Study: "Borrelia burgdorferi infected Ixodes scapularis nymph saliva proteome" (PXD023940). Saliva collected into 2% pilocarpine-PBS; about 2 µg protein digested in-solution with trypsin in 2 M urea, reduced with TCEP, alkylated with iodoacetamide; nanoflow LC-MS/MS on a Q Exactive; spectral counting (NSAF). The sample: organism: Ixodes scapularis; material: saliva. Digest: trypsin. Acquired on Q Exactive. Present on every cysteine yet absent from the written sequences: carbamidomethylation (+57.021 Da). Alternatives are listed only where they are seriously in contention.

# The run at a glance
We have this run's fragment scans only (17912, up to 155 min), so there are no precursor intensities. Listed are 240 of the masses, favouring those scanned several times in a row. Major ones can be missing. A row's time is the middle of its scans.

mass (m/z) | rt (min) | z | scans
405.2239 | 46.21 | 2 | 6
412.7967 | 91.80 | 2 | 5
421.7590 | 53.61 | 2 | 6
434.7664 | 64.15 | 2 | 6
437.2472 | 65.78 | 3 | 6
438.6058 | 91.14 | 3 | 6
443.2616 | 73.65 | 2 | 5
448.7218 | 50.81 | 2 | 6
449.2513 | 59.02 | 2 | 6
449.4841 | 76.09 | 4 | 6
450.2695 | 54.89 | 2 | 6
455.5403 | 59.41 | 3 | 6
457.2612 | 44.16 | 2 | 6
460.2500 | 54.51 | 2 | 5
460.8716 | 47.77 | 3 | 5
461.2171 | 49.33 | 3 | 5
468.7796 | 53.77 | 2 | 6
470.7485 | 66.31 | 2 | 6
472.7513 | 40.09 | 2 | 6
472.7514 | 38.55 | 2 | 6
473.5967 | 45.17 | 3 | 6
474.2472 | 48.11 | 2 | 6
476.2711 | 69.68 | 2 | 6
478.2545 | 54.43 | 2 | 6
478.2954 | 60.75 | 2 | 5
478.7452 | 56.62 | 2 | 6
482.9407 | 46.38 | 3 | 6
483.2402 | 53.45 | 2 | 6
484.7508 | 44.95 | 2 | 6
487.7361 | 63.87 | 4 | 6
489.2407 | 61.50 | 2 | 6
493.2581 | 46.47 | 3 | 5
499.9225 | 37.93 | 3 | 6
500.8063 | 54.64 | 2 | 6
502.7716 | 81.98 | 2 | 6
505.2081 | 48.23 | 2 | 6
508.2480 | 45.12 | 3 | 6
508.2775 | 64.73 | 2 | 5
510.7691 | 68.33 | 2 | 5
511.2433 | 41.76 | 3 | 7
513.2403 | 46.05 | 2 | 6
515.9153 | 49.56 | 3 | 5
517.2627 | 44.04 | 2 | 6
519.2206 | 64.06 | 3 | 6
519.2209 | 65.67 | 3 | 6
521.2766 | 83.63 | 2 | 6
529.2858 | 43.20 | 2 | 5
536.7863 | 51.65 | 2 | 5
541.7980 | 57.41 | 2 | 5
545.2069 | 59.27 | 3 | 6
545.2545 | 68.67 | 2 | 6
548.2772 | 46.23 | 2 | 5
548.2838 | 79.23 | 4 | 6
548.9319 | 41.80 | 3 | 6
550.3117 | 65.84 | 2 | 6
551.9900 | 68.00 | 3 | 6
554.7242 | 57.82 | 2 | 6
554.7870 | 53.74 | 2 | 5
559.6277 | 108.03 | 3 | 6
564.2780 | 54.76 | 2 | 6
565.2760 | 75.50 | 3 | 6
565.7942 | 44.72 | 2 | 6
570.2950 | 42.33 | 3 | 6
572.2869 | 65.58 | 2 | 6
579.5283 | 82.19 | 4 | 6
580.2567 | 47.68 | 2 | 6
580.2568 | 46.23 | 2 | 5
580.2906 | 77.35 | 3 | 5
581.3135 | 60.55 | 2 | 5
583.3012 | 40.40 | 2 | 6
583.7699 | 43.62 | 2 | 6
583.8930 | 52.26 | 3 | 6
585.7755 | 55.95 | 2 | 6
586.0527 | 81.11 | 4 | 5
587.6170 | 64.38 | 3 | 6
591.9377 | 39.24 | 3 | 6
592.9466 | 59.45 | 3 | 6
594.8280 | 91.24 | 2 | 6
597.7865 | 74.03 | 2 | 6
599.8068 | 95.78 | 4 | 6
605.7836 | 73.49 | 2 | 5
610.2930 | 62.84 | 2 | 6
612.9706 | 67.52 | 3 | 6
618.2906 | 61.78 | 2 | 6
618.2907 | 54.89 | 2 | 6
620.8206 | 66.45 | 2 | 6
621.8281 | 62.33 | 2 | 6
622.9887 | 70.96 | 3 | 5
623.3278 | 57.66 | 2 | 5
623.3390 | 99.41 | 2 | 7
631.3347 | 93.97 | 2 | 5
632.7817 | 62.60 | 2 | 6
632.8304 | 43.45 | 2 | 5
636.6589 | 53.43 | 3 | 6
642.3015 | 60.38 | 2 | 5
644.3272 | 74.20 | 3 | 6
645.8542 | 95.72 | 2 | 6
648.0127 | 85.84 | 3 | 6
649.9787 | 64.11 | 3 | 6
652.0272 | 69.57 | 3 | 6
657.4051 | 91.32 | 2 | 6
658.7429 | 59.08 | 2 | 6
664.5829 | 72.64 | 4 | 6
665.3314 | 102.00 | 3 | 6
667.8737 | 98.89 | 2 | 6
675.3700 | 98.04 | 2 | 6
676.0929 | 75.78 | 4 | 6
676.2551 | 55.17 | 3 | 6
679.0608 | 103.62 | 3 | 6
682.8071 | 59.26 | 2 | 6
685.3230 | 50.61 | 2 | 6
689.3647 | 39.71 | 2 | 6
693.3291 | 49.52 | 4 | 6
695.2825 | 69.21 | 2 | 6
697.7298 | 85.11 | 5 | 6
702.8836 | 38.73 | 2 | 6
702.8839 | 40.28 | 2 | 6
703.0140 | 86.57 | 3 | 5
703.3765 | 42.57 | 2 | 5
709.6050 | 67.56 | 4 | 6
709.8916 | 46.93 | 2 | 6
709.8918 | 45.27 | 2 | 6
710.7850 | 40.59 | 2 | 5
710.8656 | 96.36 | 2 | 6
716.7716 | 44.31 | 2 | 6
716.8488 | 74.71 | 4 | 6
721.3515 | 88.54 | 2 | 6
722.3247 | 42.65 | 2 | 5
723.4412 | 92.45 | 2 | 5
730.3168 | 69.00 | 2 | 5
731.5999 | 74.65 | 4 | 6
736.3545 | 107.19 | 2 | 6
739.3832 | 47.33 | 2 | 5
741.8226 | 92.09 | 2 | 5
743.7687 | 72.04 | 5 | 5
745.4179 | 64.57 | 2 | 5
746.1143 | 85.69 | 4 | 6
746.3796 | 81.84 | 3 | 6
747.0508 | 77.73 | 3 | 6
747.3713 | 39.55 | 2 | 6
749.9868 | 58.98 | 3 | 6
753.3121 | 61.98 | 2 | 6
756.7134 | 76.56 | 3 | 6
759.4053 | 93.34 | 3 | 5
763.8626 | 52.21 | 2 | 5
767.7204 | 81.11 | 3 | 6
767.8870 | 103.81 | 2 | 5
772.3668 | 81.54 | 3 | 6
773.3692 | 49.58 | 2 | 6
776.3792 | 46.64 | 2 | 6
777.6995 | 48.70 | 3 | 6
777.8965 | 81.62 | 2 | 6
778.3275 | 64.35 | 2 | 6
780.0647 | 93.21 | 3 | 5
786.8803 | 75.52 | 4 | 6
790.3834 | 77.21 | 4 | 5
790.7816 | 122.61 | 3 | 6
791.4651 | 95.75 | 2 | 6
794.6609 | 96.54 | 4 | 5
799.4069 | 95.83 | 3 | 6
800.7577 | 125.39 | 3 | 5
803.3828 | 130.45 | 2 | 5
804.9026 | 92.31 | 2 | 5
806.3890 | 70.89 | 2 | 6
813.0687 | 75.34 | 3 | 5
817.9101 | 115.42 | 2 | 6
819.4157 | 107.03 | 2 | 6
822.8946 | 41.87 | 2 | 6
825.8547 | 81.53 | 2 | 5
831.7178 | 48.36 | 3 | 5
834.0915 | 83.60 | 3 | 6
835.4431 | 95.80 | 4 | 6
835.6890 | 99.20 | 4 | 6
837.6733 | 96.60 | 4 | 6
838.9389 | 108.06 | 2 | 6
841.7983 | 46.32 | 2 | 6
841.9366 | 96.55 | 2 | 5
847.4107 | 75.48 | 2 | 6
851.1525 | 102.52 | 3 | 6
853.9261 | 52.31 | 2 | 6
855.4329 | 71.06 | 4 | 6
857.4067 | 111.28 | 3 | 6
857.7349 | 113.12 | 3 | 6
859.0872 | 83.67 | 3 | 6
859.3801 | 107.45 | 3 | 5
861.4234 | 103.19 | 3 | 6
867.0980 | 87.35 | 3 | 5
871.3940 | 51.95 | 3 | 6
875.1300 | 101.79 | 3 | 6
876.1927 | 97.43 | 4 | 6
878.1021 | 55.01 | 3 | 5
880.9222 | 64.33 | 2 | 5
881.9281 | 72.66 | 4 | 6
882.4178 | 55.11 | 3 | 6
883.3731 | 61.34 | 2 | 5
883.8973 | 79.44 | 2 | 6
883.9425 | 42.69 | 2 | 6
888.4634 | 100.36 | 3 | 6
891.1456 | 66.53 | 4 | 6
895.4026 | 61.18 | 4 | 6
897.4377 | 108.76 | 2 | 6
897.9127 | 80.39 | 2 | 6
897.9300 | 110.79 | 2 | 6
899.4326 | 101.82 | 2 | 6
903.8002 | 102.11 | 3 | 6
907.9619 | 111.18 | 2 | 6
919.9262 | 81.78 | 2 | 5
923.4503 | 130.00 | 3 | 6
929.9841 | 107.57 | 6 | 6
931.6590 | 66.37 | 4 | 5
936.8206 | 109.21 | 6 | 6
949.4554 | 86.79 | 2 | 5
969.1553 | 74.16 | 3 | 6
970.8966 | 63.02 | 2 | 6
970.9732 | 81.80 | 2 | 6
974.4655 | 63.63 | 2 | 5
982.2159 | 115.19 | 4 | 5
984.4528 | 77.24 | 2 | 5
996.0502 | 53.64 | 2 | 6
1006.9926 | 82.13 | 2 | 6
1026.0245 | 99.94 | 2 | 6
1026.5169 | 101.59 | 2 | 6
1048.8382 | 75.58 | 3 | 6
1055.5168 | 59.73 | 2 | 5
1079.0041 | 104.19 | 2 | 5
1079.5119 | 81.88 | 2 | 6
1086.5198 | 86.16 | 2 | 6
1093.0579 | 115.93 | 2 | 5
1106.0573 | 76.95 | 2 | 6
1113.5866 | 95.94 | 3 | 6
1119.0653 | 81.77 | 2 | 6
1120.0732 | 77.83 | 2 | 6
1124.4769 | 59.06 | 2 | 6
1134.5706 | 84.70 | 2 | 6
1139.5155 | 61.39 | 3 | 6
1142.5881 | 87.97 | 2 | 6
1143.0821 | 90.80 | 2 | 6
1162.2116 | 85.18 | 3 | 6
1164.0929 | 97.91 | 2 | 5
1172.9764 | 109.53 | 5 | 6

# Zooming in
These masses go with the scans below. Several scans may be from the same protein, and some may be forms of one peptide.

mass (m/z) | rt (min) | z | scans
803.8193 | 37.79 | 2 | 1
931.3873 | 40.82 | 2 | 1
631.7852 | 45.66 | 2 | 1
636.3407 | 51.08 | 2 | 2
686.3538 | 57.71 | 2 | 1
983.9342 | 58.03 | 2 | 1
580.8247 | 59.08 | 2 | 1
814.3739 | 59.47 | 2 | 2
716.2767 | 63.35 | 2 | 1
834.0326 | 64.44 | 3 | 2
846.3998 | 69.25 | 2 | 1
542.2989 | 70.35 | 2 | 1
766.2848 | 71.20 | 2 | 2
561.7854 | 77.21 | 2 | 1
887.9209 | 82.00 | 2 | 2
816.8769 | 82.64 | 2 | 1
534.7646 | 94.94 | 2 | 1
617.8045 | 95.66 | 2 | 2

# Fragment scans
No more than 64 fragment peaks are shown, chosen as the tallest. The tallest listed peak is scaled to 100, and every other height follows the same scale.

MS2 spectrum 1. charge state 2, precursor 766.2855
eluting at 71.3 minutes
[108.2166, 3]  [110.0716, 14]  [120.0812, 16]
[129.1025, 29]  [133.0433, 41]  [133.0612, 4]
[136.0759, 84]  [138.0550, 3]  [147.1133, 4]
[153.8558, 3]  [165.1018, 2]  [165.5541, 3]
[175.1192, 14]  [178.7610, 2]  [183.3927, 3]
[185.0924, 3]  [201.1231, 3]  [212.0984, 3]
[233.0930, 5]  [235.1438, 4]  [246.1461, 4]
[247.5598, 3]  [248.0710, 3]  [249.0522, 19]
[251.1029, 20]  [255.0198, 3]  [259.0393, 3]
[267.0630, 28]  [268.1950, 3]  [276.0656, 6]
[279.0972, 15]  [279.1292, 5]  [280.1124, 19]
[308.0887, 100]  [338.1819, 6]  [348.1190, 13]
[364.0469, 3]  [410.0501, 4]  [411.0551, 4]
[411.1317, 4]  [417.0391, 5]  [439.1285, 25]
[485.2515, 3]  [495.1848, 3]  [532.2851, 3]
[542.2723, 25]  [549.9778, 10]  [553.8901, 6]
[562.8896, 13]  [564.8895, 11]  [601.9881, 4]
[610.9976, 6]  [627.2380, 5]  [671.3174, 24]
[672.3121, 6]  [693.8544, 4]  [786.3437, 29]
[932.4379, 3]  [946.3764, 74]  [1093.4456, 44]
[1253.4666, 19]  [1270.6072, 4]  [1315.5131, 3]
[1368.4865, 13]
Identified fragments: 175.1192: y1; 338.1819: y2; 485.2515: y3; 542.2723: y4; 671.3174: y5; 786.3437: y6; 946.3764: y7; 1093.4456: y8; 1253.4666: y9; 627.2380: y9(2+); 1368.4865: y10; 279.0972: b2; 439.1285: b3; 251.1029: a2; 411.1317: a3; 248.0710: int DC-CO; 276.0656: int DC; 120.0812: Imm-F; 133.0433: Imm-C(cam); 136.0759: Imm-Y
Leading candidate: YDCFCDEGFYR
How sure: 99%

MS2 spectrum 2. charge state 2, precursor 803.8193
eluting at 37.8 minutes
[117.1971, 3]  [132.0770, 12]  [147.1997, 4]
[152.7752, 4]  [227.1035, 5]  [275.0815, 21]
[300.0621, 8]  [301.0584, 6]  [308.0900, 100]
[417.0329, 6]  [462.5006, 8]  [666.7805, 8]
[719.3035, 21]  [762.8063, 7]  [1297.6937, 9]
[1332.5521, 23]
Identified fragments: 719.3035: y6; 1332.5521: y11; 666.7805: y11(2+); 275.0815: b2
Leading candidate: NCPEVQCPADCEK
How sure: 60%
Could also be: none of these [40%]

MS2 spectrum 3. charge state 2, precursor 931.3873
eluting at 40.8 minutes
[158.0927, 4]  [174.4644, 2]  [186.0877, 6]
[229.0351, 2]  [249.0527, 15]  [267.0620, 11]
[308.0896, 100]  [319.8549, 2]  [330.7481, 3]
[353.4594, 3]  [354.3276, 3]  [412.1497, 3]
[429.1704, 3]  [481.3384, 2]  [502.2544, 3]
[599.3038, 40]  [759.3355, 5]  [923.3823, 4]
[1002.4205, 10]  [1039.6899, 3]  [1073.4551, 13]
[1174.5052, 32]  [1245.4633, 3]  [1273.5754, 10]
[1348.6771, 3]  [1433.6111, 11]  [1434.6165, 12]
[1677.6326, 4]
Identified fragments: 502.2544: y4; 599.3038: y5; 759.3355: y6; 1002.4205: y8; 1073.4551: y9; 1174.5052: y10; 1273.5754: y11; 1433.6111: y12; 186.0877: b2; 429.1704: b5; 412.1497: b5-NH3; 1245.4633: b12-H2O; 158.0927: a2; 1434.6165: y12 iso1
Leading candidate: NADGACVTADQCPPEEK
How sure: 99%

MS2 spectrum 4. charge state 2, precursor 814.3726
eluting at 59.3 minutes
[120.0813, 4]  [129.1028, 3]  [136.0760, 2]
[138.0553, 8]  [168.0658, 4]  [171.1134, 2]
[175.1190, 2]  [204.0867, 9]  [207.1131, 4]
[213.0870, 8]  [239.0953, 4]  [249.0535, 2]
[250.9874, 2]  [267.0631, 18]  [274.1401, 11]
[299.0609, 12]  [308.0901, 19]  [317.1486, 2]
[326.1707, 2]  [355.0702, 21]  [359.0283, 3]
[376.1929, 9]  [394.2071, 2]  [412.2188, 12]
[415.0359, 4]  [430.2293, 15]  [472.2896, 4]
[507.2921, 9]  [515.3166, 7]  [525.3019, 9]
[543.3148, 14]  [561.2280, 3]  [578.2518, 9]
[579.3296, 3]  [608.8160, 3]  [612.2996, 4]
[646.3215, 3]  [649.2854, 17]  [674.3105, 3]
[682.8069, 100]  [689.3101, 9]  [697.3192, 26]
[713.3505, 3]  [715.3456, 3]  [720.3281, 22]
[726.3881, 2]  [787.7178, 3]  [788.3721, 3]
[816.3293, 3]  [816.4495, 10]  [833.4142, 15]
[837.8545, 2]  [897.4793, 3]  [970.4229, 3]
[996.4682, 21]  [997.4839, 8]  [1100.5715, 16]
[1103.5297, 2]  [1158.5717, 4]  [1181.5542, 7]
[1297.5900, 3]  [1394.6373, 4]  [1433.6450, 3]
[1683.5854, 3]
Identified fragments: 175.1190: y1; 376.1929: y3; 578.2518: y5; 649.2854: y6; 720.3281: y7; 833.4142: y8; 996.4682: y9; 1181.5542: y11; 697.3192: y13(2+); 561.2280: y5-NH3; 207.1131: a2; 674.3105: int PDGQYL; 120.0813: Imm-F; 136.0760: Imm-Y
Leading candidate: FSPDGQYLAASDSNR
How sure: 99%

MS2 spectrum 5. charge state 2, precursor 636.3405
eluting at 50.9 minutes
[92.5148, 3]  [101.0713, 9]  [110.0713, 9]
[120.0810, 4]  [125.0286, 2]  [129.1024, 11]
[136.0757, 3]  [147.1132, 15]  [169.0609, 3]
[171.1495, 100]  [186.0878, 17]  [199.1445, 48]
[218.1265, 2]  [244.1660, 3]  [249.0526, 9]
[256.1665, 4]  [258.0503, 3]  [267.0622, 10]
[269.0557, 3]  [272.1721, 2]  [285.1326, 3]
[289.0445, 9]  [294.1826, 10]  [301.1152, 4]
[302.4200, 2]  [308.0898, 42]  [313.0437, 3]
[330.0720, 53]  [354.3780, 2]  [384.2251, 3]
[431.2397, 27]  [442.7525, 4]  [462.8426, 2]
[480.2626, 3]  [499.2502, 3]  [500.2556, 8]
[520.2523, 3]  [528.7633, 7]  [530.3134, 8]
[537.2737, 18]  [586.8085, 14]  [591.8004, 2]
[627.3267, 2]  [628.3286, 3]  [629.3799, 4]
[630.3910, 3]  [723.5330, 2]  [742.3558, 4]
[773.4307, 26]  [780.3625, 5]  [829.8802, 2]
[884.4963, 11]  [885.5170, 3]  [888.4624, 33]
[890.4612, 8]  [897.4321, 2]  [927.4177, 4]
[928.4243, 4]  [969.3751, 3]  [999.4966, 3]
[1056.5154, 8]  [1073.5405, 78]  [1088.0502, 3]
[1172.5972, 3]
Identified fragments: 147.1132: y1; 294.1826: y2; 431.2397: y3; 530.3134: y4; 629.3799: y5; 773.4307: y7; 888.4624: y8; 1073.5405: y10; 537.2737: y10(2+); 1172.5972: y11; 586.8085: y11(2+); 199.1445: b2; 256.1665: b3; 384.2251: b4; 499.2502: b5; 129.1024: y1-H2O; 999.4966: y9-NH3; 500.2556: y9-NH3(2+); 1056.5154: y10-NH3; 528.7633: y10-NH3(2+); 171.1495: a2; 186.0878: int GQ; 301.1152: int GQD; 101.0713: Imm-Q; 110.0713: Imm-H; 120.0810: Imm-F
Leading candidate: VVGQDGSVVHFK
How sure: 99%

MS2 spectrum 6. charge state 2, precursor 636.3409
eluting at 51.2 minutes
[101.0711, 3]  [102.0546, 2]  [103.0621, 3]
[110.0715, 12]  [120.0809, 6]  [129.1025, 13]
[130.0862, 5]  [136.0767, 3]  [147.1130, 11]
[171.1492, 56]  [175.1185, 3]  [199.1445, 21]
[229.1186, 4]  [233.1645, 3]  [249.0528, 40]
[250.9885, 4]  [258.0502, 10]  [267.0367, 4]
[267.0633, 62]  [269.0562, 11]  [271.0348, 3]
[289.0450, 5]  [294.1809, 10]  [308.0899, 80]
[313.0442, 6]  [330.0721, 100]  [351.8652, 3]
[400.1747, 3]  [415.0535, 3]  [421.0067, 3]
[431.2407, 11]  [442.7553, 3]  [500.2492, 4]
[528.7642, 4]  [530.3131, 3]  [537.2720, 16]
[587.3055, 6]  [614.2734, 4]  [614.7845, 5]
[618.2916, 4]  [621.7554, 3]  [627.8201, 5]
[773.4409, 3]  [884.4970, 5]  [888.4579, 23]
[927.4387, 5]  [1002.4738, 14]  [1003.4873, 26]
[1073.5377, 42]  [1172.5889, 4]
Same precursor as scan 5 and at about the same time. The peaks in common include scan 5's b2, y1, y2, y3, y4, y8, y10 and y10(2+).
Identified fragments: 147.1130: y1; 294.1809: y2; 431.2407: y3; 530.3131: y4; 888.4579: y8; 1073.5377: y10; 537.2720: y10(2+); 199.1445: b2; 129.1025: y1-H2O; 130.0862: y1-NH3; 500.2492: y9-NH3(2+); 528.7642: y10-NH3(2+); 171.1492: a2; 101.0711: Imm-Q; 110.0715: Imm-H; 120.0809: Imm-F
Leading candidate: VVGQDGSVVHFK
How sure: 99%

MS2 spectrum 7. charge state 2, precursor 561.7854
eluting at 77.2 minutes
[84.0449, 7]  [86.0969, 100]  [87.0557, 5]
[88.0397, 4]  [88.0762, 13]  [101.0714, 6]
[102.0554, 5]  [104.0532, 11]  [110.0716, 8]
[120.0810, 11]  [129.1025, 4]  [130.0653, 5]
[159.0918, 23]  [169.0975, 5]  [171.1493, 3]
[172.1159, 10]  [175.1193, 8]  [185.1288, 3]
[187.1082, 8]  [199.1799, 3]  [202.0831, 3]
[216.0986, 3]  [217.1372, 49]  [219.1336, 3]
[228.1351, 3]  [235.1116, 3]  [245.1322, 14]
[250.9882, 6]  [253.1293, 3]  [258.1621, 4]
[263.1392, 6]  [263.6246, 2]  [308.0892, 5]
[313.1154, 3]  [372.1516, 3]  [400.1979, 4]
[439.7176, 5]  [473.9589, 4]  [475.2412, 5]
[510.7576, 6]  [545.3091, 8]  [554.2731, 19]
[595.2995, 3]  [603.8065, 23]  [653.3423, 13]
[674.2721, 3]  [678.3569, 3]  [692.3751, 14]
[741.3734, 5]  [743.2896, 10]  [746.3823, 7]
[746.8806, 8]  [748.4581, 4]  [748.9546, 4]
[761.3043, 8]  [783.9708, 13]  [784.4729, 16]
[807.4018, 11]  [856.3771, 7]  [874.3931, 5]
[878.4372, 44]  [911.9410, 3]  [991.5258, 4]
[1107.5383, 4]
Identified fragments: 175.1193: y1; 545.3091: y5; 692.3751: y6; 807.4018: y7; 878.4372: y8; 439.7176: y8(2+); 991.5258: y9; 245.1322: b2; 217.1372: a2; 185.1288: int IA; 84.0449: Imm-E-H2O; 86.0969: Imm-L/I; 88.0397: Imm-D; 102.0554: Imm-E; 104.0532: Imm-M; 120.0810: Imm-F
Leading candidate: MIADFGALER
How sure: 99%

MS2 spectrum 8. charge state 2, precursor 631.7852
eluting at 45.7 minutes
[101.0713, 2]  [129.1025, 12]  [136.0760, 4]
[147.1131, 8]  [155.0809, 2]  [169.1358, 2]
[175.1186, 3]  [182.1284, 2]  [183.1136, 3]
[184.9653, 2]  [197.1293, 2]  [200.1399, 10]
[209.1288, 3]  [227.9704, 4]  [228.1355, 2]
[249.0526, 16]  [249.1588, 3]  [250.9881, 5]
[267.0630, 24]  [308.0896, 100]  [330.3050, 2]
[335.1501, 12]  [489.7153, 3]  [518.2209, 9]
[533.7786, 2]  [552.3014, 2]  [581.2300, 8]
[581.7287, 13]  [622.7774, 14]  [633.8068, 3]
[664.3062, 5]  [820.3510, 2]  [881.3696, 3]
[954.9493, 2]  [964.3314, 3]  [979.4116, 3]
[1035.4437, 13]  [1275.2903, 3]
Identified fragments: 175.1186: y1; 335.1501: y2; 664.3062: y5; 881.3696: y7; 489.7153: y8(2+); 1035.4437: y9; 518.2209: y9(2+); 228.1355: b2; 101.0713: a1; 200.1399: a2; 622.7774: p-H2O(2+)
Leading candidate: QVGPGCTLDCR
How sure: 95%

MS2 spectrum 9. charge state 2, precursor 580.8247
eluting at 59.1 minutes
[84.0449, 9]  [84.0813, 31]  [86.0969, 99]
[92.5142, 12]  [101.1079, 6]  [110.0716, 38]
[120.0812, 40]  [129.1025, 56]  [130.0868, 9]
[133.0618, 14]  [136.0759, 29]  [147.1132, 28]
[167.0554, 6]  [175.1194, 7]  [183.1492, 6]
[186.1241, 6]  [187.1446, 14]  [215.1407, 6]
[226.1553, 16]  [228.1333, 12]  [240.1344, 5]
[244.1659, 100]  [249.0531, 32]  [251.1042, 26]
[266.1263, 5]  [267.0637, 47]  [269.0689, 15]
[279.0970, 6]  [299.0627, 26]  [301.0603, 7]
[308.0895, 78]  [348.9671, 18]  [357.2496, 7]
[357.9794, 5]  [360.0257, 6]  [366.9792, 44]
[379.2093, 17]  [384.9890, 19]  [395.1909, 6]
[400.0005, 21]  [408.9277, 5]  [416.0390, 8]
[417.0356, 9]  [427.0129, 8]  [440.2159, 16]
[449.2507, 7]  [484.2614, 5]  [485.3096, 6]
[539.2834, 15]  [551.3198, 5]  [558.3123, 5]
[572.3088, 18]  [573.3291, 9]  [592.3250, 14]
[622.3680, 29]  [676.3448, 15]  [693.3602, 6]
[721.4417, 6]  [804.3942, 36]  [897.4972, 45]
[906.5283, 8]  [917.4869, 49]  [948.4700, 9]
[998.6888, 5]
Identified fragments: 147.1132: y1; 244.1659: y2; 357.2496: y3; 485.3096: y4; 622.3680: y5; 721.4417: y6; 440.2159: b4; 539.2834: b5; 676.3448: b6; 804.3942: b7; 917.4869: b8; 129.1025: y1-H2O; 130.0868: y1-NH3; 226.1553: y2-H2O; 84.0449: a1; 572.3088: p-NH3(2+); 379.2093: int HQI; 84.0813: Imm-K-NH3; 86.0969: Imm-L/I; 101.1079: Imm-K; 110.0716: Imm-H
Leading candidate: (-17.03)-QTINVHQIPK
How sure: 99%

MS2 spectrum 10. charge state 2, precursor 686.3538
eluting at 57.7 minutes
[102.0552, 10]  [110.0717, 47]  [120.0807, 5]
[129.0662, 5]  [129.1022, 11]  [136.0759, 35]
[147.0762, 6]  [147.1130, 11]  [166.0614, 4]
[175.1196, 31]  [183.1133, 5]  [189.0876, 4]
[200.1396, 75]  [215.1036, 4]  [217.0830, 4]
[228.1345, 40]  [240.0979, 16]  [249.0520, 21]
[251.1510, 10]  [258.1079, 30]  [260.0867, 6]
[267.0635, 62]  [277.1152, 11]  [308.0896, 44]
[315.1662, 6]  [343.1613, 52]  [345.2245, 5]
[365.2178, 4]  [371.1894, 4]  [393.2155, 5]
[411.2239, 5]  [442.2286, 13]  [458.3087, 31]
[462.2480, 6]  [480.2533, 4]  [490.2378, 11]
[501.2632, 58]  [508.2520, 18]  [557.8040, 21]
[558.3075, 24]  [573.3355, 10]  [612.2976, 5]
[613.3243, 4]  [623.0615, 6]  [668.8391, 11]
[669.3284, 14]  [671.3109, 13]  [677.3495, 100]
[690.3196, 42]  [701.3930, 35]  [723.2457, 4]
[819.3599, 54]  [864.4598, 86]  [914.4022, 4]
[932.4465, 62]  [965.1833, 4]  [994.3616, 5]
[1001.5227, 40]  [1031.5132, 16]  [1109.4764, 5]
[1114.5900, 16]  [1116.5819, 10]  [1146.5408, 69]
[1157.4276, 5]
Identified fragments: 175.1196: y1; 345.2245: y3; 458.3087: y4; 573.3355: y5; 701.3930: y6; 864.4598: y7; 1001.5227: y8; 501.2632: y8(2+); 1114.5900: y9; 557.8040: y9(2+); 258.1079: b2; 371.1894: b3; 508.2520: b4; 671.3109: b5; 914.4022: b7; 613.3243: y10-NH3(2+); 240.0979: b2-H2O; 490.2378: b4-H2O; 102.0552: a1; 480.2533: a4; 677.3495: p-H2O(2+); 251.1510: int LH; 110.0717: Imm-H; 136.0759: Imm-Y; 558.3075: y9(2+) iso1
Leading candidate: EQLHYQDLAVR
How sure: 99%

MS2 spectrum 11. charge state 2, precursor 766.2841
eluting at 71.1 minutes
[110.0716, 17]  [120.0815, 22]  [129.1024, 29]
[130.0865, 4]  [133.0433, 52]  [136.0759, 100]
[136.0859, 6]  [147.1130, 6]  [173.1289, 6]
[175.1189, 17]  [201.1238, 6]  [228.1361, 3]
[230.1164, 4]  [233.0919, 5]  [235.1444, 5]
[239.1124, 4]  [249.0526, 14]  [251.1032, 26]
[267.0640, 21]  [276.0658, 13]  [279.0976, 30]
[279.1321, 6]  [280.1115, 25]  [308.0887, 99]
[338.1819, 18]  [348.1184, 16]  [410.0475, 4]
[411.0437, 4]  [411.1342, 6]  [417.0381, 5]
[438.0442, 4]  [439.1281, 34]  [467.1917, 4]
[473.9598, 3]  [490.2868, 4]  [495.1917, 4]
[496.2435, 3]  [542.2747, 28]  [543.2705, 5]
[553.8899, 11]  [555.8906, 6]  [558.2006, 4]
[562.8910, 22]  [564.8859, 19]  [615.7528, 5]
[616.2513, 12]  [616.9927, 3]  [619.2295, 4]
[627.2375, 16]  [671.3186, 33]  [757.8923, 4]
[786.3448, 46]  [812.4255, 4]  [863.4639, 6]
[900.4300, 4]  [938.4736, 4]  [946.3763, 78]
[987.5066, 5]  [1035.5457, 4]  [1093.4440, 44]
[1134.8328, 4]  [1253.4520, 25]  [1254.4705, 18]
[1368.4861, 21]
The same precursor as scan 1 and at about the same time. The peaks in common include scan 1's y4, y5, y6, y7, y8, y9, y9(2+) and y10.
Identified fragments: 175.1189: y1; 338.1819: y2; 542.2747: y4; 671.3186: y5; 786.3448: y6; 946.3763: y7; 1093.4440: y8; 1253.4520: y9; 627.2375: y9(2+); 1368.4861: y10; 279.0976: b2; 439.1281: b3; 251.1032: a2; 411.1342: a3; 276.0658: int DC; 120.0815: Imm-F; 133.0433: Imm-C(cam); 136.0759: Imm-Y
Leading candidate: YDCFCDEGFYR
How sure: 99%

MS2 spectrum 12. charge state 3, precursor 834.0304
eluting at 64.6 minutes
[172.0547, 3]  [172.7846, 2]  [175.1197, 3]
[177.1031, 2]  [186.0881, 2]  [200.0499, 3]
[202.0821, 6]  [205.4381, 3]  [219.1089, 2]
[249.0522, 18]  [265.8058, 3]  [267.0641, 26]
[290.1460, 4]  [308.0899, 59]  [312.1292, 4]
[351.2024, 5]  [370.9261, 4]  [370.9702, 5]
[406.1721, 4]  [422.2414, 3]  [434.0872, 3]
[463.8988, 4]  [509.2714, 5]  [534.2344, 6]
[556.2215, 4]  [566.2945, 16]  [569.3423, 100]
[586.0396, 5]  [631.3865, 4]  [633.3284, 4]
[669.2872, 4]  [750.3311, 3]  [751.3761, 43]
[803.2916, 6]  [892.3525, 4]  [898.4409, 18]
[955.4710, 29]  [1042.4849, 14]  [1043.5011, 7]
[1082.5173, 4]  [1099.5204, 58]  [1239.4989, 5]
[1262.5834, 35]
Identified fragments: 351.2024: y3; 422.2414: y4; 509.2714: y5; 566.2945: y6; 751.3761: y8; 898.4409: y9; 955.4710: y10; 1042.4849: y11; 1099.5204: y12; 1262.5834: y13; 202.0821: b2; 534.2344: b5; 312.1292: b3-H2O; 186.0881: int QG; 406.1721: int NQY
Leading candidate: NSQGFSSSSNNQYGSGFGQGSAGFK
How sure: 99%

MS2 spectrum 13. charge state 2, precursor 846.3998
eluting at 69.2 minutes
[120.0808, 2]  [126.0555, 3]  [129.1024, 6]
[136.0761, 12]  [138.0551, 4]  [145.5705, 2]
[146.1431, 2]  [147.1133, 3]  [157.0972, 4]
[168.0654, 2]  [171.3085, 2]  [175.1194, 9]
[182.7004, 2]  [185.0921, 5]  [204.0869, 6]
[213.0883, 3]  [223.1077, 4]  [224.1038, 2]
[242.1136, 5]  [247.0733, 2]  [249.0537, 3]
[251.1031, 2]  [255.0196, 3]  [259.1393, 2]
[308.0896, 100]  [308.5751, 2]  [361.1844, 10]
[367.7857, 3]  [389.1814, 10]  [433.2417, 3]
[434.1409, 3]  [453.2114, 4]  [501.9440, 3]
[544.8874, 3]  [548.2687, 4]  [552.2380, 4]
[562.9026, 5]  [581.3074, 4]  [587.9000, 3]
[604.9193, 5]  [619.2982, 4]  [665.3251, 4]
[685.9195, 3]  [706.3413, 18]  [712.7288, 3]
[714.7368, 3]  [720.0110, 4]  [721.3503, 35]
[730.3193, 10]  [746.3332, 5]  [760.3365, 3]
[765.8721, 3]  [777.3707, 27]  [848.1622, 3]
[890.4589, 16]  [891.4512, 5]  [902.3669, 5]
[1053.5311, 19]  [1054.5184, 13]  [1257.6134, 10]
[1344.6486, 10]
Identified fragments: 147.1133: y1; 433.2417: y4; 548.2687: y5; 619.2982: y6; 706.3413: y7; 777.3707: y8; 890.4589: y9; 1053.5311: y10; 1257.6134: y12; 1344.6486: y13; 721.3503: y14(2+); 251.1031: b2; 129.1024: y1-H2O; 223.1077: a2; 224.1038: int PSG-H2O; 242.1136: int PSG; 389.1814: int PSGF; 120.0808: Imm-F; 136.0761: Imm-Y
Leading candidate: YSPSGFYIASADQTGK
How sure: 99%

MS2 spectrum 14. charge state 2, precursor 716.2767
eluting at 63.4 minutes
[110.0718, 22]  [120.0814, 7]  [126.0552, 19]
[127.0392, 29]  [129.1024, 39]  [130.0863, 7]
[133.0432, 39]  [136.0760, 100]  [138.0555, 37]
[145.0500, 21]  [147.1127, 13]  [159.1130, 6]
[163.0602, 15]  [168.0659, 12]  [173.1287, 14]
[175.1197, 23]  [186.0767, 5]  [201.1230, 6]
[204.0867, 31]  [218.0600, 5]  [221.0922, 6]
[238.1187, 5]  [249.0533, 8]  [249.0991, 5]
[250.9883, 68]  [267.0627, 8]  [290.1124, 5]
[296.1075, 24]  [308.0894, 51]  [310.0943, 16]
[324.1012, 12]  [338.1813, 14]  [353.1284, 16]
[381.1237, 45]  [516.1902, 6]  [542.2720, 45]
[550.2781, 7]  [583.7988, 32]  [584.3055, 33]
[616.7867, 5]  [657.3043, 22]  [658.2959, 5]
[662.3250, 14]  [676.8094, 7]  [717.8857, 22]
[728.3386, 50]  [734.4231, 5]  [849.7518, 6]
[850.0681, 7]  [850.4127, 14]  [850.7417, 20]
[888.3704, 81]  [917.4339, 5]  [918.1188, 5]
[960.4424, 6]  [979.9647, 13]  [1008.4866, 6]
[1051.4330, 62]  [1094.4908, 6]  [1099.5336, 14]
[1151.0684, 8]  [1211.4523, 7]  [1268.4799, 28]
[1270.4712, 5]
Identified fragments: 175.1197: y1; 338.1813: y2; 542.2720: y4; 657.3043: y5; 728.3386: y6; 888.3704: y7; 1051.4330: y8; 1211.4523: y9; 1268.4799: y10; 221.0922: b2; 381.1237: b3; 353.1284: a3; 120.0814: Imm-F; 133.0432: Imm-C(cam); 136.0760: Imm-Y
Leading candidate: YGCYCADGFYR
How sure: 99%

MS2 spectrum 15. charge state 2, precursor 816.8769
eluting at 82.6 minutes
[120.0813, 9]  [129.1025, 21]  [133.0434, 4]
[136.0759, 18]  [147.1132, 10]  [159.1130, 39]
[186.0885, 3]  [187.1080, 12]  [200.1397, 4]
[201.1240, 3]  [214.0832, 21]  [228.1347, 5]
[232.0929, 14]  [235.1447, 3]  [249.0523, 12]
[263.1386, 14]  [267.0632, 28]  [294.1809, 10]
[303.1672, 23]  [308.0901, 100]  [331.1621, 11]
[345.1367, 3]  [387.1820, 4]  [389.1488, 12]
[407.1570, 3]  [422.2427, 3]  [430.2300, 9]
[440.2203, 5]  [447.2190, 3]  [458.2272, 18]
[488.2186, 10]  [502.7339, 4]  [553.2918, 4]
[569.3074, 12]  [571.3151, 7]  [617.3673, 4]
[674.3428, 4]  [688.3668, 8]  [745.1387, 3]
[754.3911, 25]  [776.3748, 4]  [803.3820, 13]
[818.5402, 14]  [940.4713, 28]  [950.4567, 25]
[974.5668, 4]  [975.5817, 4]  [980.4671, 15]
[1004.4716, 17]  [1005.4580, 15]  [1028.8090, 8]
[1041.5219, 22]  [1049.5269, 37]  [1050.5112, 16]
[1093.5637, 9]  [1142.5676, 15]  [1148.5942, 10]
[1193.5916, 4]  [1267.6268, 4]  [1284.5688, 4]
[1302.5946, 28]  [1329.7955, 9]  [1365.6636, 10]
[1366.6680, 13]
Identified fragments: 147.1132: y1; 294.1809: y2; 422.2427: y3; 569.3074: y4; 754.3911: y6; 940.4713: y7; 1041.5219: y8; 1142.5676: y9; 1302.5946: y10; 232.0929: b3; 331.1621: b4; 129.1025: y1-H2O; 214.0832: b3-H2O; 303.1672: a4; 120.0813: Imm-F; 133.0434: Imm-C(cam)
Leading candidate: SSGVCTTWGQFQFK
How sure: 99%

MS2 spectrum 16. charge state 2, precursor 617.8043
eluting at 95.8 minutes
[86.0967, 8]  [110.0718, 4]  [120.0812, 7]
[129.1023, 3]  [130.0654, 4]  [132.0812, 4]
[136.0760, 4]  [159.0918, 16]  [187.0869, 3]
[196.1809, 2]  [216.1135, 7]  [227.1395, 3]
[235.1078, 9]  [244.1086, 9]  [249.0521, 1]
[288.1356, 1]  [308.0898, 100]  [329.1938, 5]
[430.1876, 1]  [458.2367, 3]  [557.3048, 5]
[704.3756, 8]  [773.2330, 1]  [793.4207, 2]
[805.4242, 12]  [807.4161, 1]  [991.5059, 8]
Identified fragments: 329.1938: y3; 458.2367: y4; 557.3048: y5; 704.3756: y6; 805.4242: y7; 991.5059: y8; 244.1086: b2; 430.1876: b3; 216.1135: a2; 120.0812: Imm-F; 159.0918: Imm-W
Leading candidate: GWWTFVEGPR
How sure: 99%

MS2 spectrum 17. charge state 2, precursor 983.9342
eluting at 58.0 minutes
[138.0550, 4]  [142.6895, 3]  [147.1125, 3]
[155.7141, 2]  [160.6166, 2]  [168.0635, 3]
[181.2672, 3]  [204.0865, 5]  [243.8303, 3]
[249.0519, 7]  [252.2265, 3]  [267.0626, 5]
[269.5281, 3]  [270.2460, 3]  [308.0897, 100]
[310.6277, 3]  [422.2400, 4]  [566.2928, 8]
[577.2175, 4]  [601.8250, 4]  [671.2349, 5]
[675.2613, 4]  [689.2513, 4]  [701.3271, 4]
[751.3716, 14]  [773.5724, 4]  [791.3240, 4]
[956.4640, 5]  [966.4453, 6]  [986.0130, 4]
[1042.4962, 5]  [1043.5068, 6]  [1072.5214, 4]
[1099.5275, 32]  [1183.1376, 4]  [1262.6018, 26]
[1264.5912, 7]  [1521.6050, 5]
Against scan 12, the neutral mass is about 533.22 Da lighter. Recurring here: scan 12's y4, y6, y8, y11 and y12.
Identified fragments: 147.1125: y1; 422.2400: y4; 566.2928: y6; 751.3716: y8; 1042.4962: y11; 1099.5275: y12; 577.2175: b6; 1043.5068: y11 iso1
Leading candidate: SSSSNNQYGSGFGQGSAGFK
How sure: 90%

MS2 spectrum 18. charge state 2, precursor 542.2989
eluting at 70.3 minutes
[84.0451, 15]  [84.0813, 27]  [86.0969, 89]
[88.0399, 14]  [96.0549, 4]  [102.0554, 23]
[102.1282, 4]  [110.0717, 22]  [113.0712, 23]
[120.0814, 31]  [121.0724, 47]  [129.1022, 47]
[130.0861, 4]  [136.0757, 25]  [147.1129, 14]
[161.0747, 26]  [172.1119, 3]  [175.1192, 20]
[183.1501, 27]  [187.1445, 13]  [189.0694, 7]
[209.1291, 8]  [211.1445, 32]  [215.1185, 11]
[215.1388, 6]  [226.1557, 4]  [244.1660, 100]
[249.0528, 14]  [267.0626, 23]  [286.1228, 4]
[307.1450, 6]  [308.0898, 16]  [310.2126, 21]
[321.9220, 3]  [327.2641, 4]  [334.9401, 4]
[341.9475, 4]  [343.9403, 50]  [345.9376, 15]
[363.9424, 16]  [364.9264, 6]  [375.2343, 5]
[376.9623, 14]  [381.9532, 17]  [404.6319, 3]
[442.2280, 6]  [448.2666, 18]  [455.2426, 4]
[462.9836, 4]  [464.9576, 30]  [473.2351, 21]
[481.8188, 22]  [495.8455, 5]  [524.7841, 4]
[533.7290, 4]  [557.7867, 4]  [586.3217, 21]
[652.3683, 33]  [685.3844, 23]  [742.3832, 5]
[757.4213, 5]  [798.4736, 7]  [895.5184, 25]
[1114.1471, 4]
Identified fragments: 147.1129: y1; 244.1660: y2; 473.2351: y5; 586.3217: y6; 685.3844: y7; 798.4736: y8; 895.5184: y9; 448.2666: y9(2+); 189.0694: b2; 286.1228: b3; 129.1022: y1-H2O; 130.0861: y1-NH3; 226.1557: y2-H2O; 161.0747: a2; 310.2126: int PLV; 84.0813: Imm-K-NH3; 86.0969: Imm-L/I; 88.0399: Imm-D
Leading candidate: GMPLVLGGDPK
How sure: 99%

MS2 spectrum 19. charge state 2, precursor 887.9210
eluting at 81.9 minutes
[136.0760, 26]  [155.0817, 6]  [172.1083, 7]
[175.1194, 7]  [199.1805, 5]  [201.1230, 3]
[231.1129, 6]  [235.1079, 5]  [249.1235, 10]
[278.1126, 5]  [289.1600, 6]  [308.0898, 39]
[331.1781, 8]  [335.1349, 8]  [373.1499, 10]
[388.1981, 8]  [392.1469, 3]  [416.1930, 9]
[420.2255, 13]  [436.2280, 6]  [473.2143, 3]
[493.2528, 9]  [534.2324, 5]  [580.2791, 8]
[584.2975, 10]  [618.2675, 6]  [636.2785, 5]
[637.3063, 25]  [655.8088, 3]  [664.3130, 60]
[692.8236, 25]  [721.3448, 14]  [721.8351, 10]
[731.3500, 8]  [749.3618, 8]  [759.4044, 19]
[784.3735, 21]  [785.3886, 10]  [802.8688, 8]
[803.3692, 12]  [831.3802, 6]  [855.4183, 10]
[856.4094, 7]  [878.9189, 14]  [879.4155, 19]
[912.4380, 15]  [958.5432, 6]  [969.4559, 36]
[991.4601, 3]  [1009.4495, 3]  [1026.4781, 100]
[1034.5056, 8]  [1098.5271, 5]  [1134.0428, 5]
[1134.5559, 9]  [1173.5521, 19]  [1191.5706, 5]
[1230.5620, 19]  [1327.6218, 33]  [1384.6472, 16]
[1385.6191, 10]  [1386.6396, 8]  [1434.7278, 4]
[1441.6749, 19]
Identified fragments: 175.1194: y1; 289.1600: y2; 436.2280: y3; 493.2528: y4; 580.2791: y5; 637.3063: y6; 784.3735: y7; 855.4183: y8; 912.4380: y9; 969.4559: y10; 1026.4781: y11; 1173.5521: y12; 1230.5620: y13; 1327.6218: y14; 664.3130: y14(2+); 1384.6472: y15; 692.8236: y15(2+); 1441.6749: y16; 721.3448: y16(2+); 802.8688: y17(2+); 831.3802: y18(2+); 749.3618: b8; 991.4601: b12; 1009.4495: y11-NH3; 655.8088: y14-NH3(2+); 731.3500: b8-H2O; 878.9189: p-H2O(2+); 879.4155: p-NH3(2+); 155.0817: int GP; 278.1126: int GYG; 335.1349: int GYGG; 416.1930: int PGFGG; 473.2143: int PGFGGG; 136.0760: Imm-Y; 803.3692: y17(2+) iso1
Leading candidate: IGYGGPGFGGGAFGSGFNR
How sure: 99%

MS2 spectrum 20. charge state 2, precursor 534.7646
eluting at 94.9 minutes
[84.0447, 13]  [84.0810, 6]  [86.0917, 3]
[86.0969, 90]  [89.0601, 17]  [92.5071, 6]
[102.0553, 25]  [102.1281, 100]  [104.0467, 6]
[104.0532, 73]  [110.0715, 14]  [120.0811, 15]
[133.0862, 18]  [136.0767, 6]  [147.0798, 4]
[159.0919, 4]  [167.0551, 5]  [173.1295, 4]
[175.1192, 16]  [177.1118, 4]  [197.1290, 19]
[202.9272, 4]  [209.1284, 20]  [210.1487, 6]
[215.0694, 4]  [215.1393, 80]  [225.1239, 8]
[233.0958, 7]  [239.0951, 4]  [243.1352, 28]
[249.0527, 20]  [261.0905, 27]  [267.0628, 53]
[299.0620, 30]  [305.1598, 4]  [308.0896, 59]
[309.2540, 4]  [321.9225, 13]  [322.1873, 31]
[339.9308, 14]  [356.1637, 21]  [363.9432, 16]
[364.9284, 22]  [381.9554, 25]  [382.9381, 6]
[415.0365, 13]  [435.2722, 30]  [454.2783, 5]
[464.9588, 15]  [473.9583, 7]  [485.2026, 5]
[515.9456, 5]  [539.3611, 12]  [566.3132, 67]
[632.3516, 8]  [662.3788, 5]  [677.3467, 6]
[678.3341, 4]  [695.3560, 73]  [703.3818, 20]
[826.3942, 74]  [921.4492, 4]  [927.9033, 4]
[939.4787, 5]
Identified fragments: 175.1192: y1; 322.1873: y2; 435.2722: y3; 566.3132: y4; 695.3560: y5; 826.3942: y6; 939.4787: y7; 243.1352: b2; 305.1598: y2-NH3; 677.3467: y5-H2O; 678.3341: y5-NH3; 225.1239: b2-H2O; 356.1637: b3-H2O; 485.2026: b4-H2O; 102.0553: a1; 215.1393: a2; 233.0958: int ME-CO; 261.0905: int ME; 84.0447: Imm-E-H2O; 86.0969: Imm-L/I; 104.0532: Imm-M; 120.0811: Imm-F
Leading candidate: ELMEMLFR
How sure: 99%

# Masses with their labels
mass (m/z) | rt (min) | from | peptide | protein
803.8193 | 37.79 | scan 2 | NCPEVQCPADCEK (uncertain) | Putative conserved secreted protein (A0A4D5RPN1), if the peptide is right
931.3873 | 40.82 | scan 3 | NADGACVTADQCPPEEK | a variant or close relative of Inducible metalloproteinase, putative (B7P7B7)
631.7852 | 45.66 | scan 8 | QVGPGCTLDCR | Inducible metalloproteinase, putative (B7P7B7)
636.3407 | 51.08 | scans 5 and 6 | VVGQDGSVVHFK | Small ubiquitin-related modifier (B7PKS5)
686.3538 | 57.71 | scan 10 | EQLHYQDLAVR | Putative conserved secreted protein (A0A4D5RPN1)
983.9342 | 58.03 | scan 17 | SSSSNNQYGSGFGQGSAGFK | Putative conserved secreted protein (A0A4D5RII3)
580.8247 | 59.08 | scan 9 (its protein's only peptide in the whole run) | (-17.03)-QTINVHQIPK | Chitin-binding type-2 domain-containing protein (B7P7F2) (rests on one peptide)
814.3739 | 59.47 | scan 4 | FSPDGQYLAASDSNR | Putative wd40 repeat stress protein/actin (A0A4D5RZD0)
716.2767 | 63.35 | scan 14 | YGCYCADGFYR | Inducible metalloproteinase, putative (B7P7B7)
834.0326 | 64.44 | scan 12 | NSQGFSSSSNNQYGSGFGQGSAGFK | Putative conserved secreted protein (A0A4D5RII3)
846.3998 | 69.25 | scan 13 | YSPSGFYIASADQTGK | Putative wd40 repeat stress protein/actin (A0A4D5RZD0)
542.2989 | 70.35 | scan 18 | GMPLVLGGDPK | Putative wd40 repeat stress protein/actin (A0A4D5RZD0)
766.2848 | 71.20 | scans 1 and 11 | YDCFCDEGFYR | Inducible metalloproteinase, putative (B7P7B7)
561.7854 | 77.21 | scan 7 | MIADFGALER | Putative conserved secreted protein (A0A4D5RPN1)
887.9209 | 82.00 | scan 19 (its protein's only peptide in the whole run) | IGYGGPGFGGGAFGSGFNR | Putative conserved secreted protein (A0A4D5RCR3) (rests on one peptide)
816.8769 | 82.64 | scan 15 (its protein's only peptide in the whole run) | SSGVCTTWGQFQFK | Putative hemolectin (A0A4D5RDM6) (rests on one peptide)
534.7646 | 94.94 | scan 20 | ELMEMLFR | Putative conserved secreted protein (A0A4D5RPN1)
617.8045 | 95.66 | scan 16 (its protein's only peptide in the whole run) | GWWTFVEGPR | Dipeptidyl peptidase 1 (A0A4D5RGH2) (rests on one peptide)

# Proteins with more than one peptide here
- Scans 1, 3, 8, 11 and 14: 4 peptides of Inducible metalloproteinase, putative (IscW_ISCW000520, B7P7B7) or of its close relatives.
- Scans 4, 13 and 18: 3 peptides of Putative wd40 repeat stress protein/actin (A0A4D5RZD0). These scans cover residues 18-28, 66-81 and 491-505 of its 602 residues.
- Scans 7, 10 and 20: 3 peptides of Putative conserved secreted protein (A0A4D5RPN1). These scans cover residues 145-152, 166-176 and 424-433 of its 526 residues. Scan 2 may belong here too.
- Scans 12 and 17: 2 peptides of Putative conserved secreted protein (A0A4D5RII3). These scans cover residues 112-136 of its 164 residues.